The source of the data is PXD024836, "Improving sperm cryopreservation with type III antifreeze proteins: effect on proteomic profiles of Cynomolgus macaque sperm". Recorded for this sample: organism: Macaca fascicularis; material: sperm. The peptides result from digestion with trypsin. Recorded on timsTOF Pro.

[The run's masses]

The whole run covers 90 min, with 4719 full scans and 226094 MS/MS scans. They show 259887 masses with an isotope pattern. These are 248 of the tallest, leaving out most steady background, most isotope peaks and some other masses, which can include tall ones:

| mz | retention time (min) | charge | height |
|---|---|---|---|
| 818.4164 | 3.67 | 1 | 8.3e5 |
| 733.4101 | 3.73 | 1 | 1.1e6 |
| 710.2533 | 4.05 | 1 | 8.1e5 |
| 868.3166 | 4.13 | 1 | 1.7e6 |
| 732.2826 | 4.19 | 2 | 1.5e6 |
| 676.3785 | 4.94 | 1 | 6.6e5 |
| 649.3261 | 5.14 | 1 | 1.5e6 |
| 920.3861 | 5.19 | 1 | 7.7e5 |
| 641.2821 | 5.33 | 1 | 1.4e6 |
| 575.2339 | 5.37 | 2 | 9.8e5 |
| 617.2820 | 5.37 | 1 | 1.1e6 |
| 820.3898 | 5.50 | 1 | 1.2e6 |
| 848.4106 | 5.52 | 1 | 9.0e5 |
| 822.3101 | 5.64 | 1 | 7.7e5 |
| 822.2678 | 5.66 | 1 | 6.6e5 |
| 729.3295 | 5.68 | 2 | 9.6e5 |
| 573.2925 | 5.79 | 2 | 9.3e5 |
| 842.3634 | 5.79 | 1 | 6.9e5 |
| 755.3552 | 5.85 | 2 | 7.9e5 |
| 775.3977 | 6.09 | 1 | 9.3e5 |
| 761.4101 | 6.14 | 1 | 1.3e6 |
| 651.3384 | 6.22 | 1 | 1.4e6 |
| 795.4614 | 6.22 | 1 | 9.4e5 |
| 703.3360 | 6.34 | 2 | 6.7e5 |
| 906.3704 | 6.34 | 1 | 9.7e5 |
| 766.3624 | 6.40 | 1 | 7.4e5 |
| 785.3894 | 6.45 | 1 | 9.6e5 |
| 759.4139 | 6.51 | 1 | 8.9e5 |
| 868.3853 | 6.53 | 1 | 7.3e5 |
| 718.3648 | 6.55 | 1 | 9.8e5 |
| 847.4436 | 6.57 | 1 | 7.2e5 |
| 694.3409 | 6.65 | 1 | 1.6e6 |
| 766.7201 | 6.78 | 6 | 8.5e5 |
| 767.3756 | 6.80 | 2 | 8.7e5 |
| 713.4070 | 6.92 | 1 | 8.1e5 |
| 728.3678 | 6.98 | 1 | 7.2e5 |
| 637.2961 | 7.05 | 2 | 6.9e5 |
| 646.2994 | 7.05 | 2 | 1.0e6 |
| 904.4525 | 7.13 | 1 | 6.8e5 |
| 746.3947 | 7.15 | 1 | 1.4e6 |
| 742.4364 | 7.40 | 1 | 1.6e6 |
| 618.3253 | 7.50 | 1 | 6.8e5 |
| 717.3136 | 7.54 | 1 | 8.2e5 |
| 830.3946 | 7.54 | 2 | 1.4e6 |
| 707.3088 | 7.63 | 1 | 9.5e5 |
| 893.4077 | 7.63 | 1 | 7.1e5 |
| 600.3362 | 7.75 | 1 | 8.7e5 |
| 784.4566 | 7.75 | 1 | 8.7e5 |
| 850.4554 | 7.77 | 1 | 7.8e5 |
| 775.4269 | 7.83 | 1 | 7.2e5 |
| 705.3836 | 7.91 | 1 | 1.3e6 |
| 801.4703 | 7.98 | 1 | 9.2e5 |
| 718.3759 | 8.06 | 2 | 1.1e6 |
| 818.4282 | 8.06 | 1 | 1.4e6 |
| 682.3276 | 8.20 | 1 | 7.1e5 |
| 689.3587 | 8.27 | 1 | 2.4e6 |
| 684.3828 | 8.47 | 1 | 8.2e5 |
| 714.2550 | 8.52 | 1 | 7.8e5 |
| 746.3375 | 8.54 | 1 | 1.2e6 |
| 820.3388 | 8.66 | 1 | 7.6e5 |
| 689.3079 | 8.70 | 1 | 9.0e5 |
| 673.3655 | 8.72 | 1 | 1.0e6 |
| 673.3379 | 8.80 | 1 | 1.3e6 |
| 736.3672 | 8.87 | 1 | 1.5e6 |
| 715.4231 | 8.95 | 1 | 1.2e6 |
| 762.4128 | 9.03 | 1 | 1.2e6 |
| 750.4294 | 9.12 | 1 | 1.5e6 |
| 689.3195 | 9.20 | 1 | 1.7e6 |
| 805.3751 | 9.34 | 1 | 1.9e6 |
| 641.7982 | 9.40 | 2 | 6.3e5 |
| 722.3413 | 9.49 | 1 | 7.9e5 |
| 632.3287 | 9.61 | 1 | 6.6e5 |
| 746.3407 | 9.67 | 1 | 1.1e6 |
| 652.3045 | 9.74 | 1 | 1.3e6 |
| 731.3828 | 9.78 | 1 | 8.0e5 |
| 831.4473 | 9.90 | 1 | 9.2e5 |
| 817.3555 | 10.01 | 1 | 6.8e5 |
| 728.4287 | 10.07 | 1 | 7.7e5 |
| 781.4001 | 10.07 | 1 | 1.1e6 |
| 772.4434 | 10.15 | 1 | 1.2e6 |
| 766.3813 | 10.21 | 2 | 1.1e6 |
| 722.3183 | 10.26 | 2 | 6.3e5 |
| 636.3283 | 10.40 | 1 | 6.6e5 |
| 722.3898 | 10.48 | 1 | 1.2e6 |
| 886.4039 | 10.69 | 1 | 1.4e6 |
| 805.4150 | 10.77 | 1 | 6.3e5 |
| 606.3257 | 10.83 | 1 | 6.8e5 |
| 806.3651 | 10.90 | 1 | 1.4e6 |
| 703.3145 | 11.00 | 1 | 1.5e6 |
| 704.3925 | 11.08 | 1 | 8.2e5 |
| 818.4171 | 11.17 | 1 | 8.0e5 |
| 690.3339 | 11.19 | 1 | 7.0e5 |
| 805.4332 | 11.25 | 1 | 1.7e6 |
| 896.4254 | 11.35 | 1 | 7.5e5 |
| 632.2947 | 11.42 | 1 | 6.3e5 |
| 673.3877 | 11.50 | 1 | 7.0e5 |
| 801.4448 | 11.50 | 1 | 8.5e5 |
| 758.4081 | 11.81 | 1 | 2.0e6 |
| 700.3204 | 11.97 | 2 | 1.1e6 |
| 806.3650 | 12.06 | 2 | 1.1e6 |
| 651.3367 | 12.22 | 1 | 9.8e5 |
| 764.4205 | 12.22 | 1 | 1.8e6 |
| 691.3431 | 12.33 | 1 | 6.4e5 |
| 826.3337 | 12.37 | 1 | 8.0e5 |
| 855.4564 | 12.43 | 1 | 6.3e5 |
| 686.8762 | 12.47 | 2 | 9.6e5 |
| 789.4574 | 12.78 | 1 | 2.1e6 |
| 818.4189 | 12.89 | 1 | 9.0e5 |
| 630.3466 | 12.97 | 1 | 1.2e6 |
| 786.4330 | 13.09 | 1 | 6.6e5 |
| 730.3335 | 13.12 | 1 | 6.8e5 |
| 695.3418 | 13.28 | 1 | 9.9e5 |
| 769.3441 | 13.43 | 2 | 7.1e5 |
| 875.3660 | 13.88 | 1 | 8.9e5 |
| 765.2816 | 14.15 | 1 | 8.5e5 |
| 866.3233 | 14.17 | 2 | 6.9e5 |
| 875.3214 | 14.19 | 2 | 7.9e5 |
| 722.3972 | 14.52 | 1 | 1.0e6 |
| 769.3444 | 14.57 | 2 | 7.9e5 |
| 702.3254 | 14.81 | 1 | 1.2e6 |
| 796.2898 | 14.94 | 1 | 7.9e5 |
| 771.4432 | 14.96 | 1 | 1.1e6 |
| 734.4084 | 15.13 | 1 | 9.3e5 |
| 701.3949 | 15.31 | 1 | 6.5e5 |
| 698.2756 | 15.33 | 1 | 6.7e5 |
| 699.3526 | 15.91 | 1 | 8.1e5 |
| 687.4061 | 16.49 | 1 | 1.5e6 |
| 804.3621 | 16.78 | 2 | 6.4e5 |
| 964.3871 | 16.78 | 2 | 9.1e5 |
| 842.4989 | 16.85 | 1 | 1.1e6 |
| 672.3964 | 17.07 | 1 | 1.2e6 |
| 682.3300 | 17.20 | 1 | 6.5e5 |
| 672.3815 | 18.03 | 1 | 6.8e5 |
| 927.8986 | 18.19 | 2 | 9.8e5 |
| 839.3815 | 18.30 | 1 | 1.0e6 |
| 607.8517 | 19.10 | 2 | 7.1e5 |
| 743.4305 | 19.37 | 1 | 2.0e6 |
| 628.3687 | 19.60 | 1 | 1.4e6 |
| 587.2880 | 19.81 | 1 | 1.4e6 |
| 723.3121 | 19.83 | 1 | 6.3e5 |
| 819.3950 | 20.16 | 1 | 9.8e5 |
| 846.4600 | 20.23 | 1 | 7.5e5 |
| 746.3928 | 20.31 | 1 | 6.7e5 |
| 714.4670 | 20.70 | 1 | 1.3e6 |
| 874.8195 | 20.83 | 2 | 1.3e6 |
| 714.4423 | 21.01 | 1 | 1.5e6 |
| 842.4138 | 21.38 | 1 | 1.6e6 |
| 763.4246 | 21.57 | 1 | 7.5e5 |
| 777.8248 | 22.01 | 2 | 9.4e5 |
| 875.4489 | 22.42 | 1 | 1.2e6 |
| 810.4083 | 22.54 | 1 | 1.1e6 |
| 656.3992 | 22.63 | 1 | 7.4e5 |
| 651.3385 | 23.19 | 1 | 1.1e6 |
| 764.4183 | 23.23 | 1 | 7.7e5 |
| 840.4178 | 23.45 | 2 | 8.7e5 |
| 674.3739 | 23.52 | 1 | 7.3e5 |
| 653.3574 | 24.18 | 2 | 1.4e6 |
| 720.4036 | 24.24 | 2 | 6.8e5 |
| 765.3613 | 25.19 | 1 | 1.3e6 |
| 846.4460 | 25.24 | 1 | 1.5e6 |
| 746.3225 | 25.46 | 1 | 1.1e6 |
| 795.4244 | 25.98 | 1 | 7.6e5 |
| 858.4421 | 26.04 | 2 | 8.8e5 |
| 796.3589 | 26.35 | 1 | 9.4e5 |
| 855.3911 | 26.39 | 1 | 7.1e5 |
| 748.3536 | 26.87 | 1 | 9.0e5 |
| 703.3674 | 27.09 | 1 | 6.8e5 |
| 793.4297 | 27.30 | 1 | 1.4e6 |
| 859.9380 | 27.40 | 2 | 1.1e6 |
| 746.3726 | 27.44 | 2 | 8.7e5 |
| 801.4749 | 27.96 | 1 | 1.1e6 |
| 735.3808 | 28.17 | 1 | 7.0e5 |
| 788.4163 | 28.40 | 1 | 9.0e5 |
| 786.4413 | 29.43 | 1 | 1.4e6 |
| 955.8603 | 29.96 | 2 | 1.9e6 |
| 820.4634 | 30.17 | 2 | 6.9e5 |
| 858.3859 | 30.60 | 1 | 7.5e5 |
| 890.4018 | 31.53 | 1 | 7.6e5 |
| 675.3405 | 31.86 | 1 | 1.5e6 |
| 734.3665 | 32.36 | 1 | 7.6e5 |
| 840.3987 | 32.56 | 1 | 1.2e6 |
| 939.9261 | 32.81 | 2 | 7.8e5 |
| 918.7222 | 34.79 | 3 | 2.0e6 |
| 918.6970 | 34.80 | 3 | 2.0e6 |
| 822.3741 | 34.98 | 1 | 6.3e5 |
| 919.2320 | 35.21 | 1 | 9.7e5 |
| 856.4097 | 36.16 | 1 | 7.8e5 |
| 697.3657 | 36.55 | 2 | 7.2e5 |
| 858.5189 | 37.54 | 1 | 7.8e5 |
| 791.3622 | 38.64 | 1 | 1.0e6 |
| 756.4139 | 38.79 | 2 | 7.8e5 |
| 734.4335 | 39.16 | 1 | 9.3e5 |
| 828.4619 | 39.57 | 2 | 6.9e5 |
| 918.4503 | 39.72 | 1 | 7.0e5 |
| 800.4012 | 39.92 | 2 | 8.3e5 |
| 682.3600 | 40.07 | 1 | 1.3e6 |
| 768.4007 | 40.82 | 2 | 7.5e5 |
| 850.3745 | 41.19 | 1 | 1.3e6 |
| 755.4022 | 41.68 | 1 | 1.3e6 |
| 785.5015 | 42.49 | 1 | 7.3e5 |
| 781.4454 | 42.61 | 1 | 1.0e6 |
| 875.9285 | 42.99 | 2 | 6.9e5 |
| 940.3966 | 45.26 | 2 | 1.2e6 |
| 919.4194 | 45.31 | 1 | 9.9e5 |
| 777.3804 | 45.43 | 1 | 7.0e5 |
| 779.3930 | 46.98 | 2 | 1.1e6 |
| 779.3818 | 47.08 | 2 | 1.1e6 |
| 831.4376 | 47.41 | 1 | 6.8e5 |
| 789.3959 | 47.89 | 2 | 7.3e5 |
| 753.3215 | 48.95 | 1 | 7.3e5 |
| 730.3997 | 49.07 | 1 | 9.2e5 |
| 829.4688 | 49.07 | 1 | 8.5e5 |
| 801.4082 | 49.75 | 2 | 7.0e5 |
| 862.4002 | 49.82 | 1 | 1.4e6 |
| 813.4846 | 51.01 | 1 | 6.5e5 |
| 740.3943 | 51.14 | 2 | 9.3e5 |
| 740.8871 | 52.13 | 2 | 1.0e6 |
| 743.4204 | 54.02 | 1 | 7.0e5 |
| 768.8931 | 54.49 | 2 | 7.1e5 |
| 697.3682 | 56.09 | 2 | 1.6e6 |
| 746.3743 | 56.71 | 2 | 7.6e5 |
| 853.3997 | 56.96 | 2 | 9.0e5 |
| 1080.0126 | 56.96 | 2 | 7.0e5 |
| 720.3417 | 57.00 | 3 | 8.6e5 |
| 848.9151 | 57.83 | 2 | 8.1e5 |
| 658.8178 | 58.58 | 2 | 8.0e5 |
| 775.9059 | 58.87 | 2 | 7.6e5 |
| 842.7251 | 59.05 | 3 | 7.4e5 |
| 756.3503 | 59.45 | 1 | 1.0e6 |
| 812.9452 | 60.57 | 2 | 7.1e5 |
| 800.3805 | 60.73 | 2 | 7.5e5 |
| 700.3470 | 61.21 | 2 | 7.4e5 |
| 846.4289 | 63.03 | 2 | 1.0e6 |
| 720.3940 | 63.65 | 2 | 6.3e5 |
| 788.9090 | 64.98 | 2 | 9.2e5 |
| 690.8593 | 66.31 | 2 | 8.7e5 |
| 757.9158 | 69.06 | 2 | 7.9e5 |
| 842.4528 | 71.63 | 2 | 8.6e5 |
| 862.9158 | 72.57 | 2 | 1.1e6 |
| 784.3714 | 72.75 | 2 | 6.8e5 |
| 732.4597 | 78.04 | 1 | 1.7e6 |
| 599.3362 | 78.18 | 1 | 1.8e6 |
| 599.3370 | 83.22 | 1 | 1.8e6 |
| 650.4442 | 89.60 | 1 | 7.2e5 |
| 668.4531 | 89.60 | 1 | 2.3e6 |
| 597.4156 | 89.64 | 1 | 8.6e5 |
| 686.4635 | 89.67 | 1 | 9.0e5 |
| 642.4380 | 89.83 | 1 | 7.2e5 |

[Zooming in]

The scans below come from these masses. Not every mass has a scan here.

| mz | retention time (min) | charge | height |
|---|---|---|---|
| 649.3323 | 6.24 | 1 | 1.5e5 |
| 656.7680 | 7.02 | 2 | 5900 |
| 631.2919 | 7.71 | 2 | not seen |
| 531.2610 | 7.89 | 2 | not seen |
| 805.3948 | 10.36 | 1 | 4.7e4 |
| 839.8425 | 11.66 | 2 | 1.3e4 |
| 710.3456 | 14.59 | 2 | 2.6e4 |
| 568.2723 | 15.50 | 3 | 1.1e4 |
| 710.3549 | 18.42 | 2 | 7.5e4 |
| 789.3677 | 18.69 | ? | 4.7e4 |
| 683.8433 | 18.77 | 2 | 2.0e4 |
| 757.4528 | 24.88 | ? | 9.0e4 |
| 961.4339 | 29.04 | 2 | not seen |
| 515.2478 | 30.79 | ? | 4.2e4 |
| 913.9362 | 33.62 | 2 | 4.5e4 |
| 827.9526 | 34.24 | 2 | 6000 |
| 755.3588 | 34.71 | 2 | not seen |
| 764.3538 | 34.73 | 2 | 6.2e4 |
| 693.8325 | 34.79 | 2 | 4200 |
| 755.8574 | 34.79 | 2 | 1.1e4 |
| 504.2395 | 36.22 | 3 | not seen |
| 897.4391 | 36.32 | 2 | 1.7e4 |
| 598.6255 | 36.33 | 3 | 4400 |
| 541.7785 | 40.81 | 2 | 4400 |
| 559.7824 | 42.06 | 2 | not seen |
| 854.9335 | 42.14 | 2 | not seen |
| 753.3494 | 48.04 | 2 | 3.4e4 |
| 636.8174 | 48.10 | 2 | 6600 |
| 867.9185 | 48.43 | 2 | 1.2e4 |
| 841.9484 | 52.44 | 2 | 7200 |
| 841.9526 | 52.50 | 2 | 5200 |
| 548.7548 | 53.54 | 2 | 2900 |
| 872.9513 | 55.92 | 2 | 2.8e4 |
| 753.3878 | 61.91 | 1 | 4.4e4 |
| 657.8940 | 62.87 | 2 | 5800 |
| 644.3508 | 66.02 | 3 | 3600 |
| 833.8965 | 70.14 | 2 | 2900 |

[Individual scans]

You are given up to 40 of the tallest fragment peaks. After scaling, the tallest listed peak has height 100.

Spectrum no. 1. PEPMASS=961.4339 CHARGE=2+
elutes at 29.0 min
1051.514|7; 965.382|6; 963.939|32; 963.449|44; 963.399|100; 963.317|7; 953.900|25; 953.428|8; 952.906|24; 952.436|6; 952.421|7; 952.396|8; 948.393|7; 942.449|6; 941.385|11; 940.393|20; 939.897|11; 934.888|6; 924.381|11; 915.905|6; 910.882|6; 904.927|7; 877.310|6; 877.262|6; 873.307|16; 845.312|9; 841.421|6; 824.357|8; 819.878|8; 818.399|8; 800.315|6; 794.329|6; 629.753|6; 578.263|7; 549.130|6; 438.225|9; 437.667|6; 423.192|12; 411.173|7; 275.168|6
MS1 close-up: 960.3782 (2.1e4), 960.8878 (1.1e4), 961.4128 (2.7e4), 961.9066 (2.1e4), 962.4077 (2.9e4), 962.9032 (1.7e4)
ID: DGIHC[Carbamidomethyl]LQC[Carbamidomethyl]NSSLVYGAK
Estimated confidence: low, 60%
Close rivals: none
Peaks accounted for: 423.192 b4, 824.357 b7, 952.436 precursor-H2O²⁺, 275.168 y3

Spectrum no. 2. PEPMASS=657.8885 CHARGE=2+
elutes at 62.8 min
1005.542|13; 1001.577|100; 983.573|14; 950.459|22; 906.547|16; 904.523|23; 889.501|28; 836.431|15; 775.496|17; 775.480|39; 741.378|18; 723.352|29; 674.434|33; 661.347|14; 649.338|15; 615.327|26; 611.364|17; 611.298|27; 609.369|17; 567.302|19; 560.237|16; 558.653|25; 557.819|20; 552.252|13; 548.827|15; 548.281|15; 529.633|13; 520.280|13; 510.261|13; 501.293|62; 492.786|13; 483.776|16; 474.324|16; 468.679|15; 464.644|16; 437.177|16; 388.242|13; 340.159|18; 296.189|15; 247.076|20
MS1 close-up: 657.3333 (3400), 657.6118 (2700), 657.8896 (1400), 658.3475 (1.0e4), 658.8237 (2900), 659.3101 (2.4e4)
ID: VTLPETTVTLLK
Estimated confidence: fairly high, 90%
Close rivals: none
Peaks accounted for: 1001.577 y9, 501.293 y9²⁺, 775.480 y7, 674.434 y6, 904.523 y8, 474.324 y4, 296.189 b3-H2O, 548.827 y10-H2O²⁺, 983.573 y9-H2O, 388.242 y7²⁺, 492.786 y9-NH3²⁺

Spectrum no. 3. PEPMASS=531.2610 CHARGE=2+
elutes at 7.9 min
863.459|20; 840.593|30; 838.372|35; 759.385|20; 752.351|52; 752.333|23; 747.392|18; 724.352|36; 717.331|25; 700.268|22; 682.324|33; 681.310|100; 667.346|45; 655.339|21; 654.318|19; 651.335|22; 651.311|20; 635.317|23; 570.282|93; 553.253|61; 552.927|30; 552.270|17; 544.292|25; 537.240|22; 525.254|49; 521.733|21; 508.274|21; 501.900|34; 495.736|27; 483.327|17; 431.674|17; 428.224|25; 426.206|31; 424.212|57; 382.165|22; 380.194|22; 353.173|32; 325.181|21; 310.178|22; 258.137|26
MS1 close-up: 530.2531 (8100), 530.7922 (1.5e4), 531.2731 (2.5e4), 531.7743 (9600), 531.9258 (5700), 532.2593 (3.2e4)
ID: none found

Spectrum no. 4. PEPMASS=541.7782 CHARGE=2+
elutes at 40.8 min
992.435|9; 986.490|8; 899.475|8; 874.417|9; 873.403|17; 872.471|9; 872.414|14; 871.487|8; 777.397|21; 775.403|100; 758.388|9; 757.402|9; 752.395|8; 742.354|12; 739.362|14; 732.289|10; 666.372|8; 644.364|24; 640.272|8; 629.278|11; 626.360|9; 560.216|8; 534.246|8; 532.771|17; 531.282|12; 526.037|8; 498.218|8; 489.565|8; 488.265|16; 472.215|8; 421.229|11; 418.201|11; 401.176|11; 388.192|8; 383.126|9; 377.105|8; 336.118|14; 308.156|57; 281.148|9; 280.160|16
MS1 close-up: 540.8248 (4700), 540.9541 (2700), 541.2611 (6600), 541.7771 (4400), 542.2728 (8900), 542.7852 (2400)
ID: D[Dehydrated]PIMILQDR
Estimated confidence: fairly high, 85%
Close rivals: none
Peaks accounted for: 775.403 y6, 308.156 b3, 644.364 y5, 532.771 precursor-H2O²⁺, 280.160 a3, 531.282 y4, 418.201 y3, 401.176 y3-NH3, 626.360 y5-H2O

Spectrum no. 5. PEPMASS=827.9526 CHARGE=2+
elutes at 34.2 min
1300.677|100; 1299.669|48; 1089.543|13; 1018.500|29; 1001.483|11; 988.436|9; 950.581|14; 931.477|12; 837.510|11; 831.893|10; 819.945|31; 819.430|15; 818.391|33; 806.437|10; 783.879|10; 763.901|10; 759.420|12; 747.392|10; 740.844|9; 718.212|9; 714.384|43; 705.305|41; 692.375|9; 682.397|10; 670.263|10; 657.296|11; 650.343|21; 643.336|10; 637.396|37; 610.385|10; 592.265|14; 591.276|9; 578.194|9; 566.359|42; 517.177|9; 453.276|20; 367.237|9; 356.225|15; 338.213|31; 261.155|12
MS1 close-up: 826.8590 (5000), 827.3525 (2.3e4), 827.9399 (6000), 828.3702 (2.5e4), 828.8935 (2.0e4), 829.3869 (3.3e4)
ID: GGLKPLASLLNNTDNK
Estimated confidence: high, 99%
Close rivals: none
Peaks accounted for: 1299.669 y12, 714.384 y13²⁺, 566.359 b6, 705.305 y6, 637.396 b7, 818.391 y7, 338.213 b4-H2O, 1018.500 y9, 650.343 y12²⁺, 453.276 b5, 356.225 b4, 819.430 precursor-NH3²⁺, 950.581 b10, 1089.543 y10, 261.155 y2, 931.477 y8, 837.510 b9, 1001.483 y9-NH3

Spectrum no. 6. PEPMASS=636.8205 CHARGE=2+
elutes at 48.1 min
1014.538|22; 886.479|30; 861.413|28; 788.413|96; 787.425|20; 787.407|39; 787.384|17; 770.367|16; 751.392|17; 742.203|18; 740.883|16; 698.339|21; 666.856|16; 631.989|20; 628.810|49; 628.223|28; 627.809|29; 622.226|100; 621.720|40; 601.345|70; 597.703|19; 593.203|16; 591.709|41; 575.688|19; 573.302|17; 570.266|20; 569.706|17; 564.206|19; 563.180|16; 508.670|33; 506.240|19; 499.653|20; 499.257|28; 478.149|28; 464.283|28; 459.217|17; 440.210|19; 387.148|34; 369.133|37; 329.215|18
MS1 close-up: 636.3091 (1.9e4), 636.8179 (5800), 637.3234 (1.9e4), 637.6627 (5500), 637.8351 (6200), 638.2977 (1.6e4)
ID: EEQVWHFLGK
Estimated confidence: high, 99%
Close rivals: none
Peaks accounted for: 601.345 y5, 369.133 b3-H2O, 387.148 b3, 886.479 y7, 627.809 precursor-H2O²⁺, 464.283 y4, 499.257 y8-NH3²⁺, 1014.538 y8, 787.425 y6

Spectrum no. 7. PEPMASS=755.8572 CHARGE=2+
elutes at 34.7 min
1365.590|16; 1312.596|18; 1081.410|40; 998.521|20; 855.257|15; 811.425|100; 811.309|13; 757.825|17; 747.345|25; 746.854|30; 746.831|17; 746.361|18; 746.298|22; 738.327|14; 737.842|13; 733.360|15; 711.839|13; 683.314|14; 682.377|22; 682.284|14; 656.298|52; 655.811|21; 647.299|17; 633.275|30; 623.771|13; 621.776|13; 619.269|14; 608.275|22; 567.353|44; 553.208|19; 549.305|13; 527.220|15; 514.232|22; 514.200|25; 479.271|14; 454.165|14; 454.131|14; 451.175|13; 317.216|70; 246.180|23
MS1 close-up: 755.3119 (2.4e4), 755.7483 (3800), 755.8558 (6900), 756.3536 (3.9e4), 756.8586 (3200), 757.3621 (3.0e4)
ID: SLTN[Ammonia-loss]DWEDHLAVK
Estimated confidence: low, 60%
Close rivals: none
Peaks accounted for: 811.425 y7, 317.216 y3, 567.353 y5, 1081.410 b9, 746.854 precursor-H2O²⁺, 633.275 b11²⁺, 514.200 b5, 747.345 precursor-NH3²⁺, 246.180 y2, 682.377 y6, 655.811 y11²⁺, 647.299 y11-NH3²⁺, 682.284 b6-H2O, 811.309 b7-H2O

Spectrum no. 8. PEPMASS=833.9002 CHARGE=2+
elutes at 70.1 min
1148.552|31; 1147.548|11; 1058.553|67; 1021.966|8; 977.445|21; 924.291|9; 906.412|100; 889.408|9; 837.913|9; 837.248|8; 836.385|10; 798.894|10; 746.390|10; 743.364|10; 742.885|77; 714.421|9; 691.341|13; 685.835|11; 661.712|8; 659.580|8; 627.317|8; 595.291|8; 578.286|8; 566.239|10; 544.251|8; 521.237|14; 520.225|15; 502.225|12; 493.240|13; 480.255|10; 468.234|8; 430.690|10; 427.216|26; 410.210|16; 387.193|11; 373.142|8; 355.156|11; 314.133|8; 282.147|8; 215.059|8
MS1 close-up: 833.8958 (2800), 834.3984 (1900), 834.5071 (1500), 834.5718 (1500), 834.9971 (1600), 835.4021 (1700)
ID: GN[Deamidated]SIFGLAPMLSDTDK
Estimated confidence: very low, 30%
Close rivals: GNSIFGLAPMLSDTDK isolated at M+1 (very low, 5%)
Fragments explained for the leading candidate: 906.412 y8, 977.445 y9, 502.225 b5-H2O, 1147.548 y11, 355.156 b4-H2O, 743.364 b8-H2O, 889.408 y8-NH3

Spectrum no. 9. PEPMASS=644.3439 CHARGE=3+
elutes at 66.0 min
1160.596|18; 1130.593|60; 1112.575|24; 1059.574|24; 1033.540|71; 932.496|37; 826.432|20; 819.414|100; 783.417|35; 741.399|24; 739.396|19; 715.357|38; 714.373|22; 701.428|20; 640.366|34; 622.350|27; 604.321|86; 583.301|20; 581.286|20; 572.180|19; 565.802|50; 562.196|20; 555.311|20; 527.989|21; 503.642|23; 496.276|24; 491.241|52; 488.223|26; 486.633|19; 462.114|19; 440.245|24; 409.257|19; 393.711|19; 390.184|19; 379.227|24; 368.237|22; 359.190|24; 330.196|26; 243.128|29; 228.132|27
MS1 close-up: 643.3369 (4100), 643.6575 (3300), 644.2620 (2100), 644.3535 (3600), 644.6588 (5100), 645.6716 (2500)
ID: ELSLASVTPTLSQLTDQK
Estimated confidence: fairly high, 90%
Close rivals: none
Peaks accounted for: 819.414 y7, 604.321 y5, 1033.540 y9, 1130.593 y10, 491.241 y4, 565.802 y10²⁺, 715.357 y6-NH3, 932.496 y8, 783.417 b8-H2O, 243.128 b2, 1112.575 y10-H2O, 496.276 b5-H2O, 359.190 int(SLAS), 714.373 y6-H2O, 583.301 b6-H2O

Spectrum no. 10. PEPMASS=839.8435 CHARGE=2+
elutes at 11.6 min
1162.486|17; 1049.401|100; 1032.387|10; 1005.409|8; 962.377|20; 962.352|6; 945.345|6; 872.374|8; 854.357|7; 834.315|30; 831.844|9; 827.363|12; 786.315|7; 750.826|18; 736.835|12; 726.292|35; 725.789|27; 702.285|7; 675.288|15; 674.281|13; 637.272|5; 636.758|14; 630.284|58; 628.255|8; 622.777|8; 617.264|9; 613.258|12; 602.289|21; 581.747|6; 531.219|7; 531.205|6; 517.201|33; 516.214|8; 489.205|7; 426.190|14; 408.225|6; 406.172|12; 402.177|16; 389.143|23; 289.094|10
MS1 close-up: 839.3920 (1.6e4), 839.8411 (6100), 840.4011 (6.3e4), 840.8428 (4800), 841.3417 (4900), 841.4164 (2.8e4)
ID: VEC[Carbamidomethyl]QISQC[Carbamidomethyl]GTHTVC[Carbamidomethyl]
Estimated confidence: high, 99%
Close rivals: none
Peaks accounted for: 1049.401 y9, 630.284 b5, 726.292 y12²⁺ M+1, 517.201 b4, 834.315 y7, 725.789 y12²⁺, 389.143 b3, 602.289 a5, 962.377 y8, 750.826 b13²⁺, 1162.486 y10, 402.177 int(C[Carbamidomethyl]QI), 674.281 y6, 827.363 b7-H2O, 613.258 b5-NH3, 1032.387 y9-NH3, 289.094 int(C[Carbamidomethyl]Q), 617.264 y5, 1005.409 b8, 516.214 y4, 489.205 a4, 531.219 int(EC[Carbamidomethyl]QI), 945.345 y8-NH3, 581.747 y10²⁺

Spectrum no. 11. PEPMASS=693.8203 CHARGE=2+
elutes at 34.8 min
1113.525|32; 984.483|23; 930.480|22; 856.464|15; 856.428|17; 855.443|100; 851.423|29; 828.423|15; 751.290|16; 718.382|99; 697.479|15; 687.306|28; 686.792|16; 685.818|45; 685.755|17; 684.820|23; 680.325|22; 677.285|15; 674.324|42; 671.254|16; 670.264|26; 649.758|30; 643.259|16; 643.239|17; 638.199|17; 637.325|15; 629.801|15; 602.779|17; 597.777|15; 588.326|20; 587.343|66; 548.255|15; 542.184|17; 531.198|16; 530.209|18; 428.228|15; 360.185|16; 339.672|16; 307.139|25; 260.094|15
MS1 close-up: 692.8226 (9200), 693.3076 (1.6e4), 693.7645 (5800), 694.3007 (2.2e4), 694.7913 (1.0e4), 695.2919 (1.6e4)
ID: SWEEHMIEIGR
Estimated confidence: high, 99%
Close rivals: none
Peaks accounted for: 855.443 y7, 718.382 y6, 587.343 y5, 1113.525 y9, 684.820 precursor-H2O²⁺, 984.483 y8, 548.255 y9-H2O²⁺, 428.228 y7²⁺

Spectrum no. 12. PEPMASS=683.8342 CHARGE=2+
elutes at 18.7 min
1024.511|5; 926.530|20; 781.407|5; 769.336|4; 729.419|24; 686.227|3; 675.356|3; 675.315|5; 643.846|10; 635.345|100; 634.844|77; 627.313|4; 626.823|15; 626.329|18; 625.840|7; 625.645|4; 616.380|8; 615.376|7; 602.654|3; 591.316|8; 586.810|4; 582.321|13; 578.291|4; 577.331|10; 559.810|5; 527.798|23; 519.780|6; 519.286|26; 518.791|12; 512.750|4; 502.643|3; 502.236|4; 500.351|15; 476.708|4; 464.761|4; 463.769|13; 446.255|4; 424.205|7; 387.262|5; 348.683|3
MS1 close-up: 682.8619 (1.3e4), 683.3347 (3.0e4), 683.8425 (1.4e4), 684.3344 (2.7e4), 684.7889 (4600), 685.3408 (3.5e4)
ID: DVQS[Phospho]KNDLIVR
Estimated confidence: high, 99%
Close rivals: none
Peaks accounted for: 635.345 precursor-H3PO4²⁺ M+1, 634.844 precursor-H3PO4²⁺, 729.419 y6, 527.798 y9-H3PO4²⁺, 926.530 y8-H3PO4, 500.351 y4, 463.769 y8-H3PO4²⁺, 577.331 y10-H3PO4²⁺, 615.376 y5, 1024.511 y8, 675.315 precursor-NH3²⁺, 769.336 b7-H3PO4

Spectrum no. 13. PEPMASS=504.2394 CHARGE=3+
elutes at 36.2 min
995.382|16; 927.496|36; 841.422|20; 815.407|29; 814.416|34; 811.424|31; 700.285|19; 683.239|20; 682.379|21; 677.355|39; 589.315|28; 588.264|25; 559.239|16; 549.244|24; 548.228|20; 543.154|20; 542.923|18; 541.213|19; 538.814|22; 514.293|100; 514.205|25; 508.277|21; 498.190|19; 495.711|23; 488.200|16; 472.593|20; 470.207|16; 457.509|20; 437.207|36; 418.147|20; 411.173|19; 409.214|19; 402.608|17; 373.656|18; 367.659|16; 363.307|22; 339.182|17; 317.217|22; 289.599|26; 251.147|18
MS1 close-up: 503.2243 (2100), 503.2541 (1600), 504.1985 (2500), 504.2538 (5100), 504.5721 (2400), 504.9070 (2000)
ID: SLTN[Ammonia-loss]DWEDHLAVK
Estimated confidence: very low, 35%
Close rivals: none
Peaks accounted for: 811.424 y7, 514.205 b5, 317.217 y3, 682.379 y6, 541.213 b9²⁺, 700.285 b6

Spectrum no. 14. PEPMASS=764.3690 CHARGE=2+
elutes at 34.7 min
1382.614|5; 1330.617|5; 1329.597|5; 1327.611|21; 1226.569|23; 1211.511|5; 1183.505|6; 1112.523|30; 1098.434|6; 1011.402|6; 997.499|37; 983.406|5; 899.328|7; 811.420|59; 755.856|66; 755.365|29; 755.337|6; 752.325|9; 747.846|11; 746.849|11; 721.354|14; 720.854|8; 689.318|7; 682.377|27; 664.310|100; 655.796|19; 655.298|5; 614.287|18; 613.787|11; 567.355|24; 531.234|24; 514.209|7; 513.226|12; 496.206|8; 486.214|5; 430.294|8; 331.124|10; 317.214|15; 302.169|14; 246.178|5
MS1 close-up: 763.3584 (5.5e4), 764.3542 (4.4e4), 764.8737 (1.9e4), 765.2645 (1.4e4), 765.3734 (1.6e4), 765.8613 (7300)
ID: SLTNDWEDHLAVK
Estimated confidence: high, 99%
Close rivals: none
Peaks accounted for: 664.310 y11²⁺, 755.856 precursor-NH3²⁺, 811.420 y7, 997.499 y8, 1112.523 y9, 755.365 precursor-H2O²⁺, 682.377 y6, 567.355 y5, 531.234 b5, 1226.569 y10, 1327.611 y11, 655.796 y11-NH3²⁺, 317.214 y3, 302.169 b3, 721.354 y12²⁺ M+1, 513.226 b5-H2O, 613.787 y10²⁺, 331.124 int(TND), 430.294 y4, 720.854 y12²⁺, 514.209 b5-NH3, 1098.434 b9, 246.178 y2, 655.298 y11-H2O²⁺, 1211.511 b10

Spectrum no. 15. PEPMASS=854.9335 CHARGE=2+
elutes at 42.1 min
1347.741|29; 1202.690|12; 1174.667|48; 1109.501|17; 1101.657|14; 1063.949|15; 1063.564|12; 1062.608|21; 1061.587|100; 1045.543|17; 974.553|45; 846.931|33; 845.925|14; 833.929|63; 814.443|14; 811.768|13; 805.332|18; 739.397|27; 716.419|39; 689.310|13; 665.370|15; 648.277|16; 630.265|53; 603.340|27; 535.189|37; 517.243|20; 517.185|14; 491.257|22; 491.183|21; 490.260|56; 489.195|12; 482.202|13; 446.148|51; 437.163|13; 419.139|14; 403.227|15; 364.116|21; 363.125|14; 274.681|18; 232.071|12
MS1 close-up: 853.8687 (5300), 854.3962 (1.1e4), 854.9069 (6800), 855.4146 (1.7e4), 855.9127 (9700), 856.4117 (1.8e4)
ID: C[Carbamidomethyl]AMTALSSK[Carbamyl]LISQQK
Estimated confidence: fairly high, 90%
Close rivals: none
Peaks accounted for: 1061.587 y9, 490.260 y4, 630.265 b6-H2O, 446.148 b4-H2O, 1174.667 y10, 974.553 y8, 716.419 y6, 535.189 b5, 739.397 y13²⁺, 603.340 y5, 648.277 b6, 665.370 y12-NH3²⁺, 403.227 y3, 845.925 precursor-H2O²⁺, 517.185 b5-H2O, 232.071 b2

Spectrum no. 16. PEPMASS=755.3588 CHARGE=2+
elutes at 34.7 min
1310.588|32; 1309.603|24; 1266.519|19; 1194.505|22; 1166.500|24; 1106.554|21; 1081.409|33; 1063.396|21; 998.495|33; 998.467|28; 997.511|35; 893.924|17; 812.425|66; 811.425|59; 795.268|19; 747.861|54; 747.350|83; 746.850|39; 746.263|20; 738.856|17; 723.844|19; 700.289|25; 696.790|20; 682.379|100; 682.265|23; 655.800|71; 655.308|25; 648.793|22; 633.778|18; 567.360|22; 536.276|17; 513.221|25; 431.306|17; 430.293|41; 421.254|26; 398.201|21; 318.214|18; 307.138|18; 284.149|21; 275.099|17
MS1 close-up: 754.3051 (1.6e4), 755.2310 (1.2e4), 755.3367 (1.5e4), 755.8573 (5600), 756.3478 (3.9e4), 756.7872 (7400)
ID: SLT[Dehydrated]NDWEDHLAVK
Estimated confidence: low, 50%
Close rivals: SLTND[Dehydrated]WEDHLAVK (low, 40%)
Fragments explained for the leading candidate: 682.379 y6, 811.425 y7, 430.293 y4, 746.850 precursor-NH3²⁺, 997.511 y8, 421.254 int(HLAV), 513.221 b5, 655.308 y11²⁺, 1309.603 y11, 682.265 b6-NH3, 567.360 y5, 398.201 b4, 1063.396 b9-NH3

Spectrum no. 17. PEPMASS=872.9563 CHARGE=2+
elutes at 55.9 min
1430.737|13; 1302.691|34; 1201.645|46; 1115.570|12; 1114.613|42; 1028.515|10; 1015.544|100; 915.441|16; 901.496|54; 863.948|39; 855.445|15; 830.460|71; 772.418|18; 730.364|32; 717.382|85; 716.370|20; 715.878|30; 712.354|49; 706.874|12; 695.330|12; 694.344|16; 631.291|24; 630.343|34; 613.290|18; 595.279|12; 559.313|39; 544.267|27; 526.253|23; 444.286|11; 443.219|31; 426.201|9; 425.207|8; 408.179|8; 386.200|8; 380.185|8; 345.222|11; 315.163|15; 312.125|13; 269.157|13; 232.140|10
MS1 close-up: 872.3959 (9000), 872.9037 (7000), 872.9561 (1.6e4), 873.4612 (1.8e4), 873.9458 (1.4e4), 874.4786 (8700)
ID: GGSIQTSVNALSADVLGR
Estimated confidence: high, 99%
Close rivals: none
Peaks accounted for: 1015.544 y10, 717.382 y7, 830.460 y8, 901.496 y9, 712.354 b8-H2O, 1201.645 y12, 1114.613 y11, 559.313 y5, 863.948 precursor-H2O²⁺, 630.343 y6, 1302.691 y13, 730.364 b8, 443.219 b5, 715.878 y14²⁺, 544.267 b6, 631.291 b7, 526.253 b6-H2O, 613.290 b7-H2O, 772.418 y15²⁺, 915.441 b10, 315.163 b4, 1430.737 y14, 706.874 y14-H2O²⁺, 1115.570 b12, 444.286 y4, 345.222 y3, 232.140 y2, 1028.515 b11, 426.201 b5-NH3, 425.207 b5-H2O, 386.200 int(GSIQ)

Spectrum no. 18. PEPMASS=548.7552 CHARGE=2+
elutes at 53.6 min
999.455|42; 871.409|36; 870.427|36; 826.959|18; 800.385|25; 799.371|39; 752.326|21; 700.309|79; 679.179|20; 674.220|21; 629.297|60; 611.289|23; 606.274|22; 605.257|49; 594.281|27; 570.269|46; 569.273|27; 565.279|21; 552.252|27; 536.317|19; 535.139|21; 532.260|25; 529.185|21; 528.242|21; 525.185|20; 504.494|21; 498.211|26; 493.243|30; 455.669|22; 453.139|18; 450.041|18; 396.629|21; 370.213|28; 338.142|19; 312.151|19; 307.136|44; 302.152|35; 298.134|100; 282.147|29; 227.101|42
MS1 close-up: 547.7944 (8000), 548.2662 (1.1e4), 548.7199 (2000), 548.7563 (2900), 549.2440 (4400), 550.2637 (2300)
ID: PEAVMYVC[Carbamidomethyl]K
Estimated confidence: high, 99%
Close rivals: none
Peaks accounted for: 298.134 b3, 700.309 y5, 307.136 y2, 999.455 y8, 227.101 b2, 799.371 y6, 870.427 y7, 302.152 int(AVM), 493.243 int(VMYV), 569.273 y4, 552.252 y4-NH3, 528.242 b5

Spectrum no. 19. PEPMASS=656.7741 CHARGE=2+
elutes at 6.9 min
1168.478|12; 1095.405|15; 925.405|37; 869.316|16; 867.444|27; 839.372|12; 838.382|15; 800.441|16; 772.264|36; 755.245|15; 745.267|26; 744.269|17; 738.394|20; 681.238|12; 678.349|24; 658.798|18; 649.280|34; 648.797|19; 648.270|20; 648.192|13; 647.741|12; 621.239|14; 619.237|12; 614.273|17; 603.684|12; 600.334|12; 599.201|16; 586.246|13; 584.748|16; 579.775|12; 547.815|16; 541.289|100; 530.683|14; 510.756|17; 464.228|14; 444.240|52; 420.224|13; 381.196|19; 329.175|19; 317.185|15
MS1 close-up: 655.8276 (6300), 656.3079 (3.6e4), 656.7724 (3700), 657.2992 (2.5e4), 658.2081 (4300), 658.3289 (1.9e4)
ID: SGNESC[Carbamidomethyl]HPPEAK
Estimated confidence: high, 99%
Close rivals: none
Peaks accounted for: 541.289 y5, 444.240 y4, 925.405 y8, 772.264 b7, 678.349 y6, 648.270 precursor-NH3²⁺, 329.175 y3-H2O, 744.269 a7, 584.748 y10²⁺, 869.316 b8, 838.382 y7, 1095.405 b10, 755.245 b7-NH3, 1168.478 y10

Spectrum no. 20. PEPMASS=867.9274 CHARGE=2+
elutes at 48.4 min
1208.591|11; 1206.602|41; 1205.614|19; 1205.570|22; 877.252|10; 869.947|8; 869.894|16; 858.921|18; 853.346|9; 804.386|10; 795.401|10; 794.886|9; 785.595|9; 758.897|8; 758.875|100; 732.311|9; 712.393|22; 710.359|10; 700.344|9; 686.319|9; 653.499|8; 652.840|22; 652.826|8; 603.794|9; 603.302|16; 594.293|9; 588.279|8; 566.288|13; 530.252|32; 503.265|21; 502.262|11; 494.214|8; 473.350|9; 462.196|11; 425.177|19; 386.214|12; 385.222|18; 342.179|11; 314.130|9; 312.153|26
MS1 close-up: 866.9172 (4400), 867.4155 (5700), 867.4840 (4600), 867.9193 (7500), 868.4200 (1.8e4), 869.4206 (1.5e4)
ID: FAPDVPQMHVIDHTK
Estimated confidence: high, 99%
Close rivals: none
Peaks accounted for: 758.875 y13²⁺, 530.252 b5, 312.153 int(PDV), 652.840 y11²⁺, 712.393 y6, 1205.614 y10, 858.921 precursor-H2O²⁺, 385.222 y3, 603.302 y10²⁺, 502.262 a5, 710.359 y12²⁺, 594.293 y10-H2O²⁺, 794.886 b14²⁺, 494.214 int(PQMH)

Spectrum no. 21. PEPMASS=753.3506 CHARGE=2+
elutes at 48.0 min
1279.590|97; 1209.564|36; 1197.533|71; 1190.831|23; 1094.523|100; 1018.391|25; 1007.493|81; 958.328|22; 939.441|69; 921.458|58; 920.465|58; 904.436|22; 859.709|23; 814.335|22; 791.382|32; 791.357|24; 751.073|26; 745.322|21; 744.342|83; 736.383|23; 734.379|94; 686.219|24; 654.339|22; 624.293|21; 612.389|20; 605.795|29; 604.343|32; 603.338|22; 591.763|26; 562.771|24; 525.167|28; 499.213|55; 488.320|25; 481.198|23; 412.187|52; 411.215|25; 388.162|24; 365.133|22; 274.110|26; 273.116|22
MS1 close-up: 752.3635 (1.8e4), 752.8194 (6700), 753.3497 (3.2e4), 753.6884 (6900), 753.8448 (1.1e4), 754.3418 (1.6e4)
ID: PEANSSWMDTVIR
Estimated confidence: high, 99%
Close rivals: none
Peaks accounted for: 1094.523 y9, 1279.590 y11, 734.379 y6, 744.342 precursor-H2O²⁺, 1007.493 y8, 920.465 y7, 499.213 b5, 412.187 b4, 1018.391 b9, 488.320 y4, 481.198 b5-H2O, 273.116 int(ANS), 603.338 y5

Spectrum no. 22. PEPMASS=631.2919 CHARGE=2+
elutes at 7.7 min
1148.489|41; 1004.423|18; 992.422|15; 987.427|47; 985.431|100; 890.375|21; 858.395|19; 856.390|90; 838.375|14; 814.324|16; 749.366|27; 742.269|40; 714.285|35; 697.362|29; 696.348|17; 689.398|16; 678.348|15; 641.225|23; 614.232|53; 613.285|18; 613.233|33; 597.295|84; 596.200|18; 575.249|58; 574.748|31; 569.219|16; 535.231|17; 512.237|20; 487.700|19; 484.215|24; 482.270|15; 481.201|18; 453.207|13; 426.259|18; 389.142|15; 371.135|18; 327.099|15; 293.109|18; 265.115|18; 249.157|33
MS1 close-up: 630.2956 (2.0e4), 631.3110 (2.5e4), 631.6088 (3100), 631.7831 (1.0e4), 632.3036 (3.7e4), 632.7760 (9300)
ID: LYEC[Carbamidomethyl]VDHTPK
Estimated confidence: high, 99%
Close rivals: none
Peaks accounted for: 985.431 y8, 856.390 y7, 597.295 y5, 1148.489 y9, 249.157 a2, 574.748 y9²⁺, 484.215 y8-H2O²⁺, 696.348 y6, 678.348 y6-H2O, 482.270 y4, 838.375 y7-H2O, 453.207 int(VDHT)

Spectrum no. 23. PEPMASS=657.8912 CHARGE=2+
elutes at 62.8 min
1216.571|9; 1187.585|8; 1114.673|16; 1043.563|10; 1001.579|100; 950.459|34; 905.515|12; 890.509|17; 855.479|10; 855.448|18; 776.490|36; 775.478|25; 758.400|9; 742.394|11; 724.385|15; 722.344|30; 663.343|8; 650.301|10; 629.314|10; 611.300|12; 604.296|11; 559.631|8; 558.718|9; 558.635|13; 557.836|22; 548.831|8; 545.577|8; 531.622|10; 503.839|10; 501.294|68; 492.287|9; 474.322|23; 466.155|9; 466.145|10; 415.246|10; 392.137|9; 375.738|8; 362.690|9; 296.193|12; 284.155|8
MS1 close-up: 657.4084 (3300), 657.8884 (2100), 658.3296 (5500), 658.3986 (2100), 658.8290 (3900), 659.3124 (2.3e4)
Same precursor as scan 2 and at about the same time. Shared peaks include scan 2's y4, y7, y9 and y9²⁺.
ID: VTLPETTVTLLK
Estimated confidence: fairly high, 90%
Close rivals: none
Peaks accounted for: 1001.579 y9, 501.294 y9²⁺, 775.478 y7, 474.322 y4, 557.836 y10²⁺, 1114.673 y10, 724.385 b7-H2O, 296.193 b3-H2O, 742.394 b7, 492.287 y9-H2O²⁺, 548.831 y10-H2O²⁺

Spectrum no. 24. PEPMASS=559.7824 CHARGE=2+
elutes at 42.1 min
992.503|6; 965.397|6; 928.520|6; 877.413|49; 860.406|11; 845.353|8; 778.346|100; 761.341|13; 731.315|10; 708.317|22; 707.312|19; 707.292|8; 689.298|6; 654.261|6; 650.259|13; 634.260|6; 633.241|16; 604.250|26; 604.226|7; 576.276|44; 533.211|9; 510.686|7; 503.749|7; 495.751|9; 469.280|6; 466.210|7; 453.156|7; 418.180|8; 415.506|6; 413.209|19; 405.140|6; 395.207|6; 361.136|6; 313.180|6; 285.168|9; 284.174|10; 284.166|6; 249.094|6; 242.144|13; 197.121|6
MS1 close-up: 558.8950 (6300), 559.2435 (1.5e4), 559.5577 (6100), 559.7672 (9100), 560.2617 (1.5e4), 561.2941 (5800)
ID: GALVAMYEHK
Estimated confidence: high, 99%
Close rivals: none
Peaks accounted for: 778.346 y6, 877.413 y7, 576.276 y4, 707.312 y5, 413.209 y3, 242.144 b3, 495.751 y8²⁺, 284.166 y2, 689.298 y5-H2O

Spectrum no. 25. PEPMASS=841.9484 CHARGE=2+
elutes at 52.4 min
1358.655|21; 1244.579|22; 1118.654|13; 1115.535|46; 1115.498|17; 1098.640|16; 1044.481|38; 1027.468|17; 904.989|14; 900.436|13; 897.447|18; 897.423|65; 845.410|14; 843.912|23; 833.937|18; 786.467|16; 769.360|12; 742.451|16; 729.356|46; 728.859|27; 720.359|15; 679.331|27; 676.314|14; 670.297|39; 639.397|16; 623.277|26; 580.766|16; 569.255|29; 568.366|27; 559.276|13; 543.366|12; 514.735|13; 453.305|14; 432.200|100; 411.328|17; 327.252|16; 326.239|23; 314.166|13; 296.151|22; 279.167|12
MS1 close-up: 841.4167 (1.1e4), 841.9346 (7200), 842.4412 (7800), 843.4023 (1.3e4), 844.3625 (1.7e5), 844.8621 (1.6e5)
ID: LLVLEAFQVTHPC[Carbamidomethyl]R
Estimated confidence: high, 99%
Close rivals: none
Peaks accounted for: 432.200 y3, 1115.535 y9, 729.356 y12²⁺ M+1, 670.297 y5, 1044.481 y8, 569.255 y4, 679.331 y11²⁺, 728.859 y12²⁺, 568.366 b5, 326.239 b3, 1244.579 y10, 897.447 y7, 1027.468 y8-NH3, 639.397 b6, 786.467 b7, 720.359 y12-NH3²⁺, 314.166 int(LEA), 769.360 y6

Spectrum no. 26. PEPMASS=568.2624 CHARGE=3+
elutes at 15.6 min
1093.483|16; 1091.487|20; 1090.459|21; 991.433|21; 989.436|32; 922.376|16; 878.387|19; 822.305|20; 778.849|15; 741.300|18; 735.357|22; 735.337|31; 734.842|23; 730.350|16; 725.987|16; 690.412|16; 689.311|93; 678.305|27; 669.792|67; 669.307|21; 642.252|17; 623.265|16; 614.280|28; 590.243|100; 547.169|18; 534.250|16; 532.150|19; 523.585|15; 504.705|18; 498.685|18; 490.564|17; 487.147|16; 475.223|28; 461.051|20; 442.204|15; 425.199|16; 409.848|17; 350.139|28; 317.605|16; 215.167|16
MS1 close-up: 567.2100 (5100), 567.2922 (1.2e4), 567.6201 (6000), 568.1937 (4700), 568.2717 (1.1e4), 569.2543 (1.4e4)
ID: FSIQHTYHVDANDR
Estimated confidence: high, 99%
Close rivals: none
Peaks accounted for: 590.243 y5, 689.311 y6, 669.792 y11-NH3²⁺, 989.436 y8, 475.223 y4, 614.280 y10²⁺, 678.305 y11²⁺, 734.842 y12²⁺, 669.307 y11-H2O²⁺

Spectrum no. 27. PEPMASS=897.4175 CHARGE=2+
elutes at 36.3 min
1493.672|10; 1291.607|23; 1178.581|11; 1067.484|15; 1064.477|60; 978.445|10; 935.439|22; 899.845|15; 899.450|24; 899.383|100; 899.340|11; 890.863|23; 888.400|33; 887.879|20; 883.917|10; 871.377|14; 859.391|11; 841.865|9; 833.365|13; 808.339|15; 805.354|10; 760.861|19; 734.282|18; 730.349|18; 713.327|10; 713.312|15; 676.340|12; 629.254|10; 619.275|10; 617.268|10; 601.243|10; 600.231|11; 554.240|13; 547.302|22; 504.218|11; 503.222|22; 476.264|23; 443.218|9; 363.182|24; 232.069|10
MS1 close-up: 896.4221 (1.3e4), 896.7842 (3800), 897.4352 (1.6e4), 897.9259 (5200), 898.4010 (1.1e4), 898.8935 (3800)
ID: LC[Carbamidomethyl]TQNLEC[Carbamidomethyl]VEAISEK
Estimated confidence: high, 99%
Close rivals: none
Peaks accounted for: 1064.477 y9, 888.400 precursor-H2O²⁺, 363.182 y3, 476.264 y4, 1291.607 y11, 503.222 b4, 547.302 y5, 935.439 y8, 760.861 y13²⁺, 730.349 b6, 676.340 y6, 600.231 b5-NH3, 859.391 b7, 713.327 b6-NH3, 617.268 b5

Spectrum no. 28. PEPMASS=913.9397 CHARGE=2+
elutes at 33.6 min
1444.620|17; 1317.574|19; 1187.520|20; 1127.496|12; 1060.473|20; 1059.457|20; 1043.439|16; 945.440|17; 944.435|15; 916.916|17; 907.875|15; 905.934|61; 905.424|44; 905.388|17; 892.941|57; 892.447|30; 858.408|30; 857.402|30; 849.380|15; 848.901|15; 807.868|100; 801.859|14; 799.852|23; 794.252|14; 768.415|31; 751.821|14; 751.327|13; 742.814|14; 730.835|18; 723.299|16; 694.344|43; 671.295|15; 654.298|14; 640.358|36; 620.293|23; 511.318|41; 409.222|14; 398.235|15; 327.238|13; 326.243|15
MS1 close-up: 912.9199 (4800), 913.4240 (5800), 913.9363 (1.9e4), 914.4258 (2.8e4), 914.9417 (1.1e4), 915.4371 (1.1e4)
ID: IVLGQEQDSYGGK[Carbamyl]FDK
Estimated confidence: low, 60%
Close rivals: IVLGQEQDSYGGKFDK[Carbamyl] (very low, 10%)
Fragments explained for the leading candidate: 807.868 y14²⁺, 905.424 precursor-NH3²⁺, 694.344 y6, 511.318 b5, 640.358 b6, 768.415 b7, 858.408 y7 M+1, 857.402 y7, 620.293 y5-NH3, 1059.457 y9, 1187.520 y10, 1444.620 y12, 945.440 y8 M+1, 326.243 b3, 944.435 y8, 398.235 int(VLGQ), 742.814 y13-NH3²⁺, 751.327 y13²⁺

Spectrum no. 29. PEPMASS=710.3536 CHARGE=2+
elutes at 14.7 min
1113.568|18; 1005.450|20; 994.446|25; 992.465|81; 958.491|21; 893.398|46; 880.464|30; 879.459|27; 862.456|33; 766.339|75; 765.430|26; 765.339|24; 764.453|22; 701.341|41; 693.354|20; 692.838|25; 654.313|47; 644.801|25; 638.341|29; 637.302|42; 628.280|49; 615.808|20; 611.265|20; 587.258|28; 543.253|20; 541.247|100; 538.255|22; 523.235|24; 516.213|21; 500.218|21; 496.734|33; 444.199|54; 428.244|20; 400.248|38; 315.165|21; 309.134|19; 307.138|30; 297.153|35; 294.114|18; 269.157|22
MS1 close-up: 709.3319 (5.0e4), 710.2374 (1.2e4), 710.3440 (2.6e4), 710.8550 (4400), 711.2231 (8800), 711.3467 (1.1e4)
ID: ISNIVQHSPHC[Carbamidomethyl]K
Estimated confidence: high, 99%
Close rivals: none
Peaks accounted for: 541.247 y4, 992.465 y8, 444.199 y3, 628.280 y5, 893.398 y7, 637.302 b11²⁺, 701.341 precursor-H2O²⁺, 400.248 a4, 297.153 b3-H2O, 496.734 y8²⁺, 307.138 y2, 880.464 b8 M+1, 638.341 b6-NH3, 879.459 b8, 644.801 y11-H2O²⁺, 765.339 y6, 523.235 y4-H2O, 958.491 b9-H2O, 315.165 b3, 428.244 b4, 611.265 y5-NH3, 1113.568 b10

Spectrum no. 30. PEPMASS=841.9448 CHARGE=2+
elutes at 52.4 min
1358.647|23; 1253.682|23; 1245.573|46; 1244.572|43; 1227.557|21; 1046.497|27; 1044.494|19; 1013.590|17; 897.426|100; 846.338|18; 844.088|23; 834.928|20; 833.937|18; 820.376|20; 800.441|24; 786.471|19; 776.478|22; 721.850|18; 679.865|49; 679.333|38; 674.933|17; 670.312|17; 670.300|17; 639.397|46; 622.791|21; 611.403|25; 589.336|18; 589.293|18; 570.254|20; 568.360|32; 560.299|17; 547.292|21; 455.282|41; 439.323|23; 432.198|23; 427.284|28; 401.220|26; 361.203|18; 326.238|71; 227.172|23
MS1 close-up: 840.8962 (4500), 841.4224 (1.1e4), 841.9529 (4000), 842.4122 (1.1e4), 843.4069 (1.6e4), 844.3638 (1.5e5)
The same precursor as scan 25 and at about the same time. The peaks in common include that scan's b6, b7, y3, y5, y7, y8, y10 and y11²⁺.
ID: LLVLEAFQVTHPC[Carbamidomethyl]R
Estimated confidence: high, 99%
Close rivals: none
Peaks accounted for: 897.426 y7, 326.238 b3, 639.397 b6, 1245.573 y10 M+1, 1244.572 y10, 455.282 int(LVLE), 679.333 y11²⁺, 568.360 b5, 611.403 a6, 227.172 b2, 432.198 y3, 439.323 b4, 622.791 y10²⁺, 1227.557 y10-NH3, 786.471 b7, 1044.494 y8, 670.312 y5, 1013.590 b9

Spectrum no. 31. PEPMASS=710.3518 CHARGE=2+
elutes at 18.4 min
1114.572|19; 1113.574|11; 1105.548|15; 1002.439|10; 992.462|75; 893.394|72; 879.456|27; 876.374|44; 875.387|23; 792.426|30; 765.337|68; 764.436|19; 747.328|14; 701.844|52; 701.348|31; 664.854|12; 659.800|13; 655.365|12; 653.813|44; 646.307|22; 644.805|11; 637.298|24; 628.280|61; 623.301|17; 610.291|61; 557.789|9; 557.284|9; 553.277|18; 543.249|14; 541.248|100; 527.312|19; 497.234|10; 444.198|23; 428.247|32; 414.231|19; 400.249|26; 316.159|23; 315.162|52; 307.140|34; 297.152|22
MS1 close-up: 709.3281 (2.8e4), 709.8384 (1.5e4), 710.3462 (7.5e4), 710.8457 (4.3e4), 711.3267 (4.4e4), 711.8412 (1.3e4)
The same precursor as scan 29, but 4 min later. The peaks in common include that scan's b11²⁺, y2, y3, y4, y5, y6, y7 and y8.
ID: ISNIVQHSPHC[Carbamidomethyl]K
Estimated confidence: high, 99%
Close rivals: none
Peaks accounted for: 541.248 y4, 992.462 y8, 893.394 y7, 765.337 y6, 628.280 y5, 610.291 y10²⁺, 315.162 b3, 701.844 precursor-NH3²⁺, 653.813 y11²⁺, 876.374 y7-NH3, 307.140 y2, 428.247 b4, 701.348 precursor-H2O²⁺, 792.426 b7, 879.456 b8, 400.249 a4, 637.298 b11²⁺, 875.387 y7-H2O, 444.198 y3, 297.152 b3-H2O, 764.436 a7, 527.312 b5, 414.231 int(SNIV), 553.277 y9²⁺, 1105.548 y9, 747.328 y6-H2O, 655.365 b6, 1113.574 b10, 644.805 y11-H2O²⁺, 557.789 b10²⁺ M+1, 557.284 b10²⁺

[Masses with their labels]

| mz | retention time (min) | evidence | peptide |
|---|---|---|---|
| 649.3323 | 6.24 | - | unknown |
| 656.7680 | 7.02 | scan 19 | SGNESC[Carbamidomethyl]HPPEAK |
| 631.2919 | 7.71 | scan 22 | LYEC[Carbamidomethyl]VDHTPK |
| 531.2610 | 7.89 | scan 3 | unknown |
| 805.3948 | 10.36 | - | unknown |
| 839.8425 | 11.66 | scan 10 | VEC[Carbamidomethyl]QISQC[Carbamidomethyl]GTHTVC[Carbamidomethyl] |
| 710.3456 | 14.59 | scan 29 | ISNIVQHSPHC[Carbamidomethyl]K |
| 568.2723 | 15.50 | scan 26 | FSIQHTYHVDANDR |
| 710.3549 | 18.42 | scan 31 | ISNIVQHSPHC[Carbamidomethyl]K |
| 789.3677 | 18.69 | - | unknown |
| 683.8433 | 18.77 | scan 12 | DVQS[Phospho]KNDLIVR |
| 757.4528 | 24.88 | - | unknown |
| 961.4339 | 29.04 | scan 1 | DGIHC[Carbamidomethyl]LQC[Carbamidomethyl]NSSLVYGAK (uncertain) |
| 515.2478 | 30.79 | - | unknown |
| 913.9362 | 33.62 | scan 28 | IVLGQEQDSYGGK[Carbamyl]FDK (uncertain) |
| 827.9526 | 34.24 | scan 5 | GGLKPLASLLNNTDNK |
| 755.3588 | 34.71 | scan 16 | SLT[Dehydrated]NDWEDHLAVK (site uncertain) |
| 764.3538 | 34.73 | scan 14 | SLTNDWEDHLAVK |
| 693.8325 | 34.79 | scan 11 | SWEEHMIEIGR |
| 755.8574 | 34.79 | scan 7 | SLTN[Ammonia-loss]DWEDHLAVK (uncertain) |
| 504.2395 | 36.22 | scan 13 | SLTN[Ammonia-loss]DWEDHLAVK (only a guess) |
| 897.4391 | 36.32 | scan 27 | LC[Carbamidomethyl]TQNLEC[Carbamidomethyl]VEAISEK |
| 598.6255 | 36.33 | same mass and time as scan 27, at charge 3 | LC[Carbamidomethyl]TQNLEC[Carbamidomethyl]VEAISEK |
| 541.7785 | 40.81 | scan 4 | D[Dehydrated]PIMILQDR |
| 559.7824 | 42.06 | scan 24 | GALVAMYEHK |
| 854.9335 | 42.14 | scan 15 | C[Carbamidomethyl]AMTALSSK[Carbamyl]LISQQK |
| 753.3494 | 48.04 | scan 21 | PEANSSWMDTVIR |
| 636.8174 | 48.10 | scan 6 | EEQVWHFLGK |
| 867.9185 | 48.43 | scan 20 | FAPDVPQMHVIDHTK |
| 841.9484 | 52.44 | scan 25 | LLVLEAFQVTHPC[Carbamidomethyl]R |
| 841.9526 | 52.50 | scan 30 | LLVLEAFQVTHPC[Carbamidomethyl]R |
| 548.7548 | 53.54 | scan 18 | PEAVMYVC[Carbamidomethyl]K |
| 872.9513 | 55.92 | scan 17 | GGSIQTSVNALSADVLGR |
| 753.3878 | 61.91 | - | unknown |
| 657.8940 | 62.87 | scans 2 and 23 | VTLPETTVTLLK |
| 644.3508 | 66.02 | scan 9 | ELSLASVTPTLSQLTDQK |
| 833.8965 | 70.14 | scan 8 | GN[Deamidated]SIFGLAPMLSDTDK (only a guess) |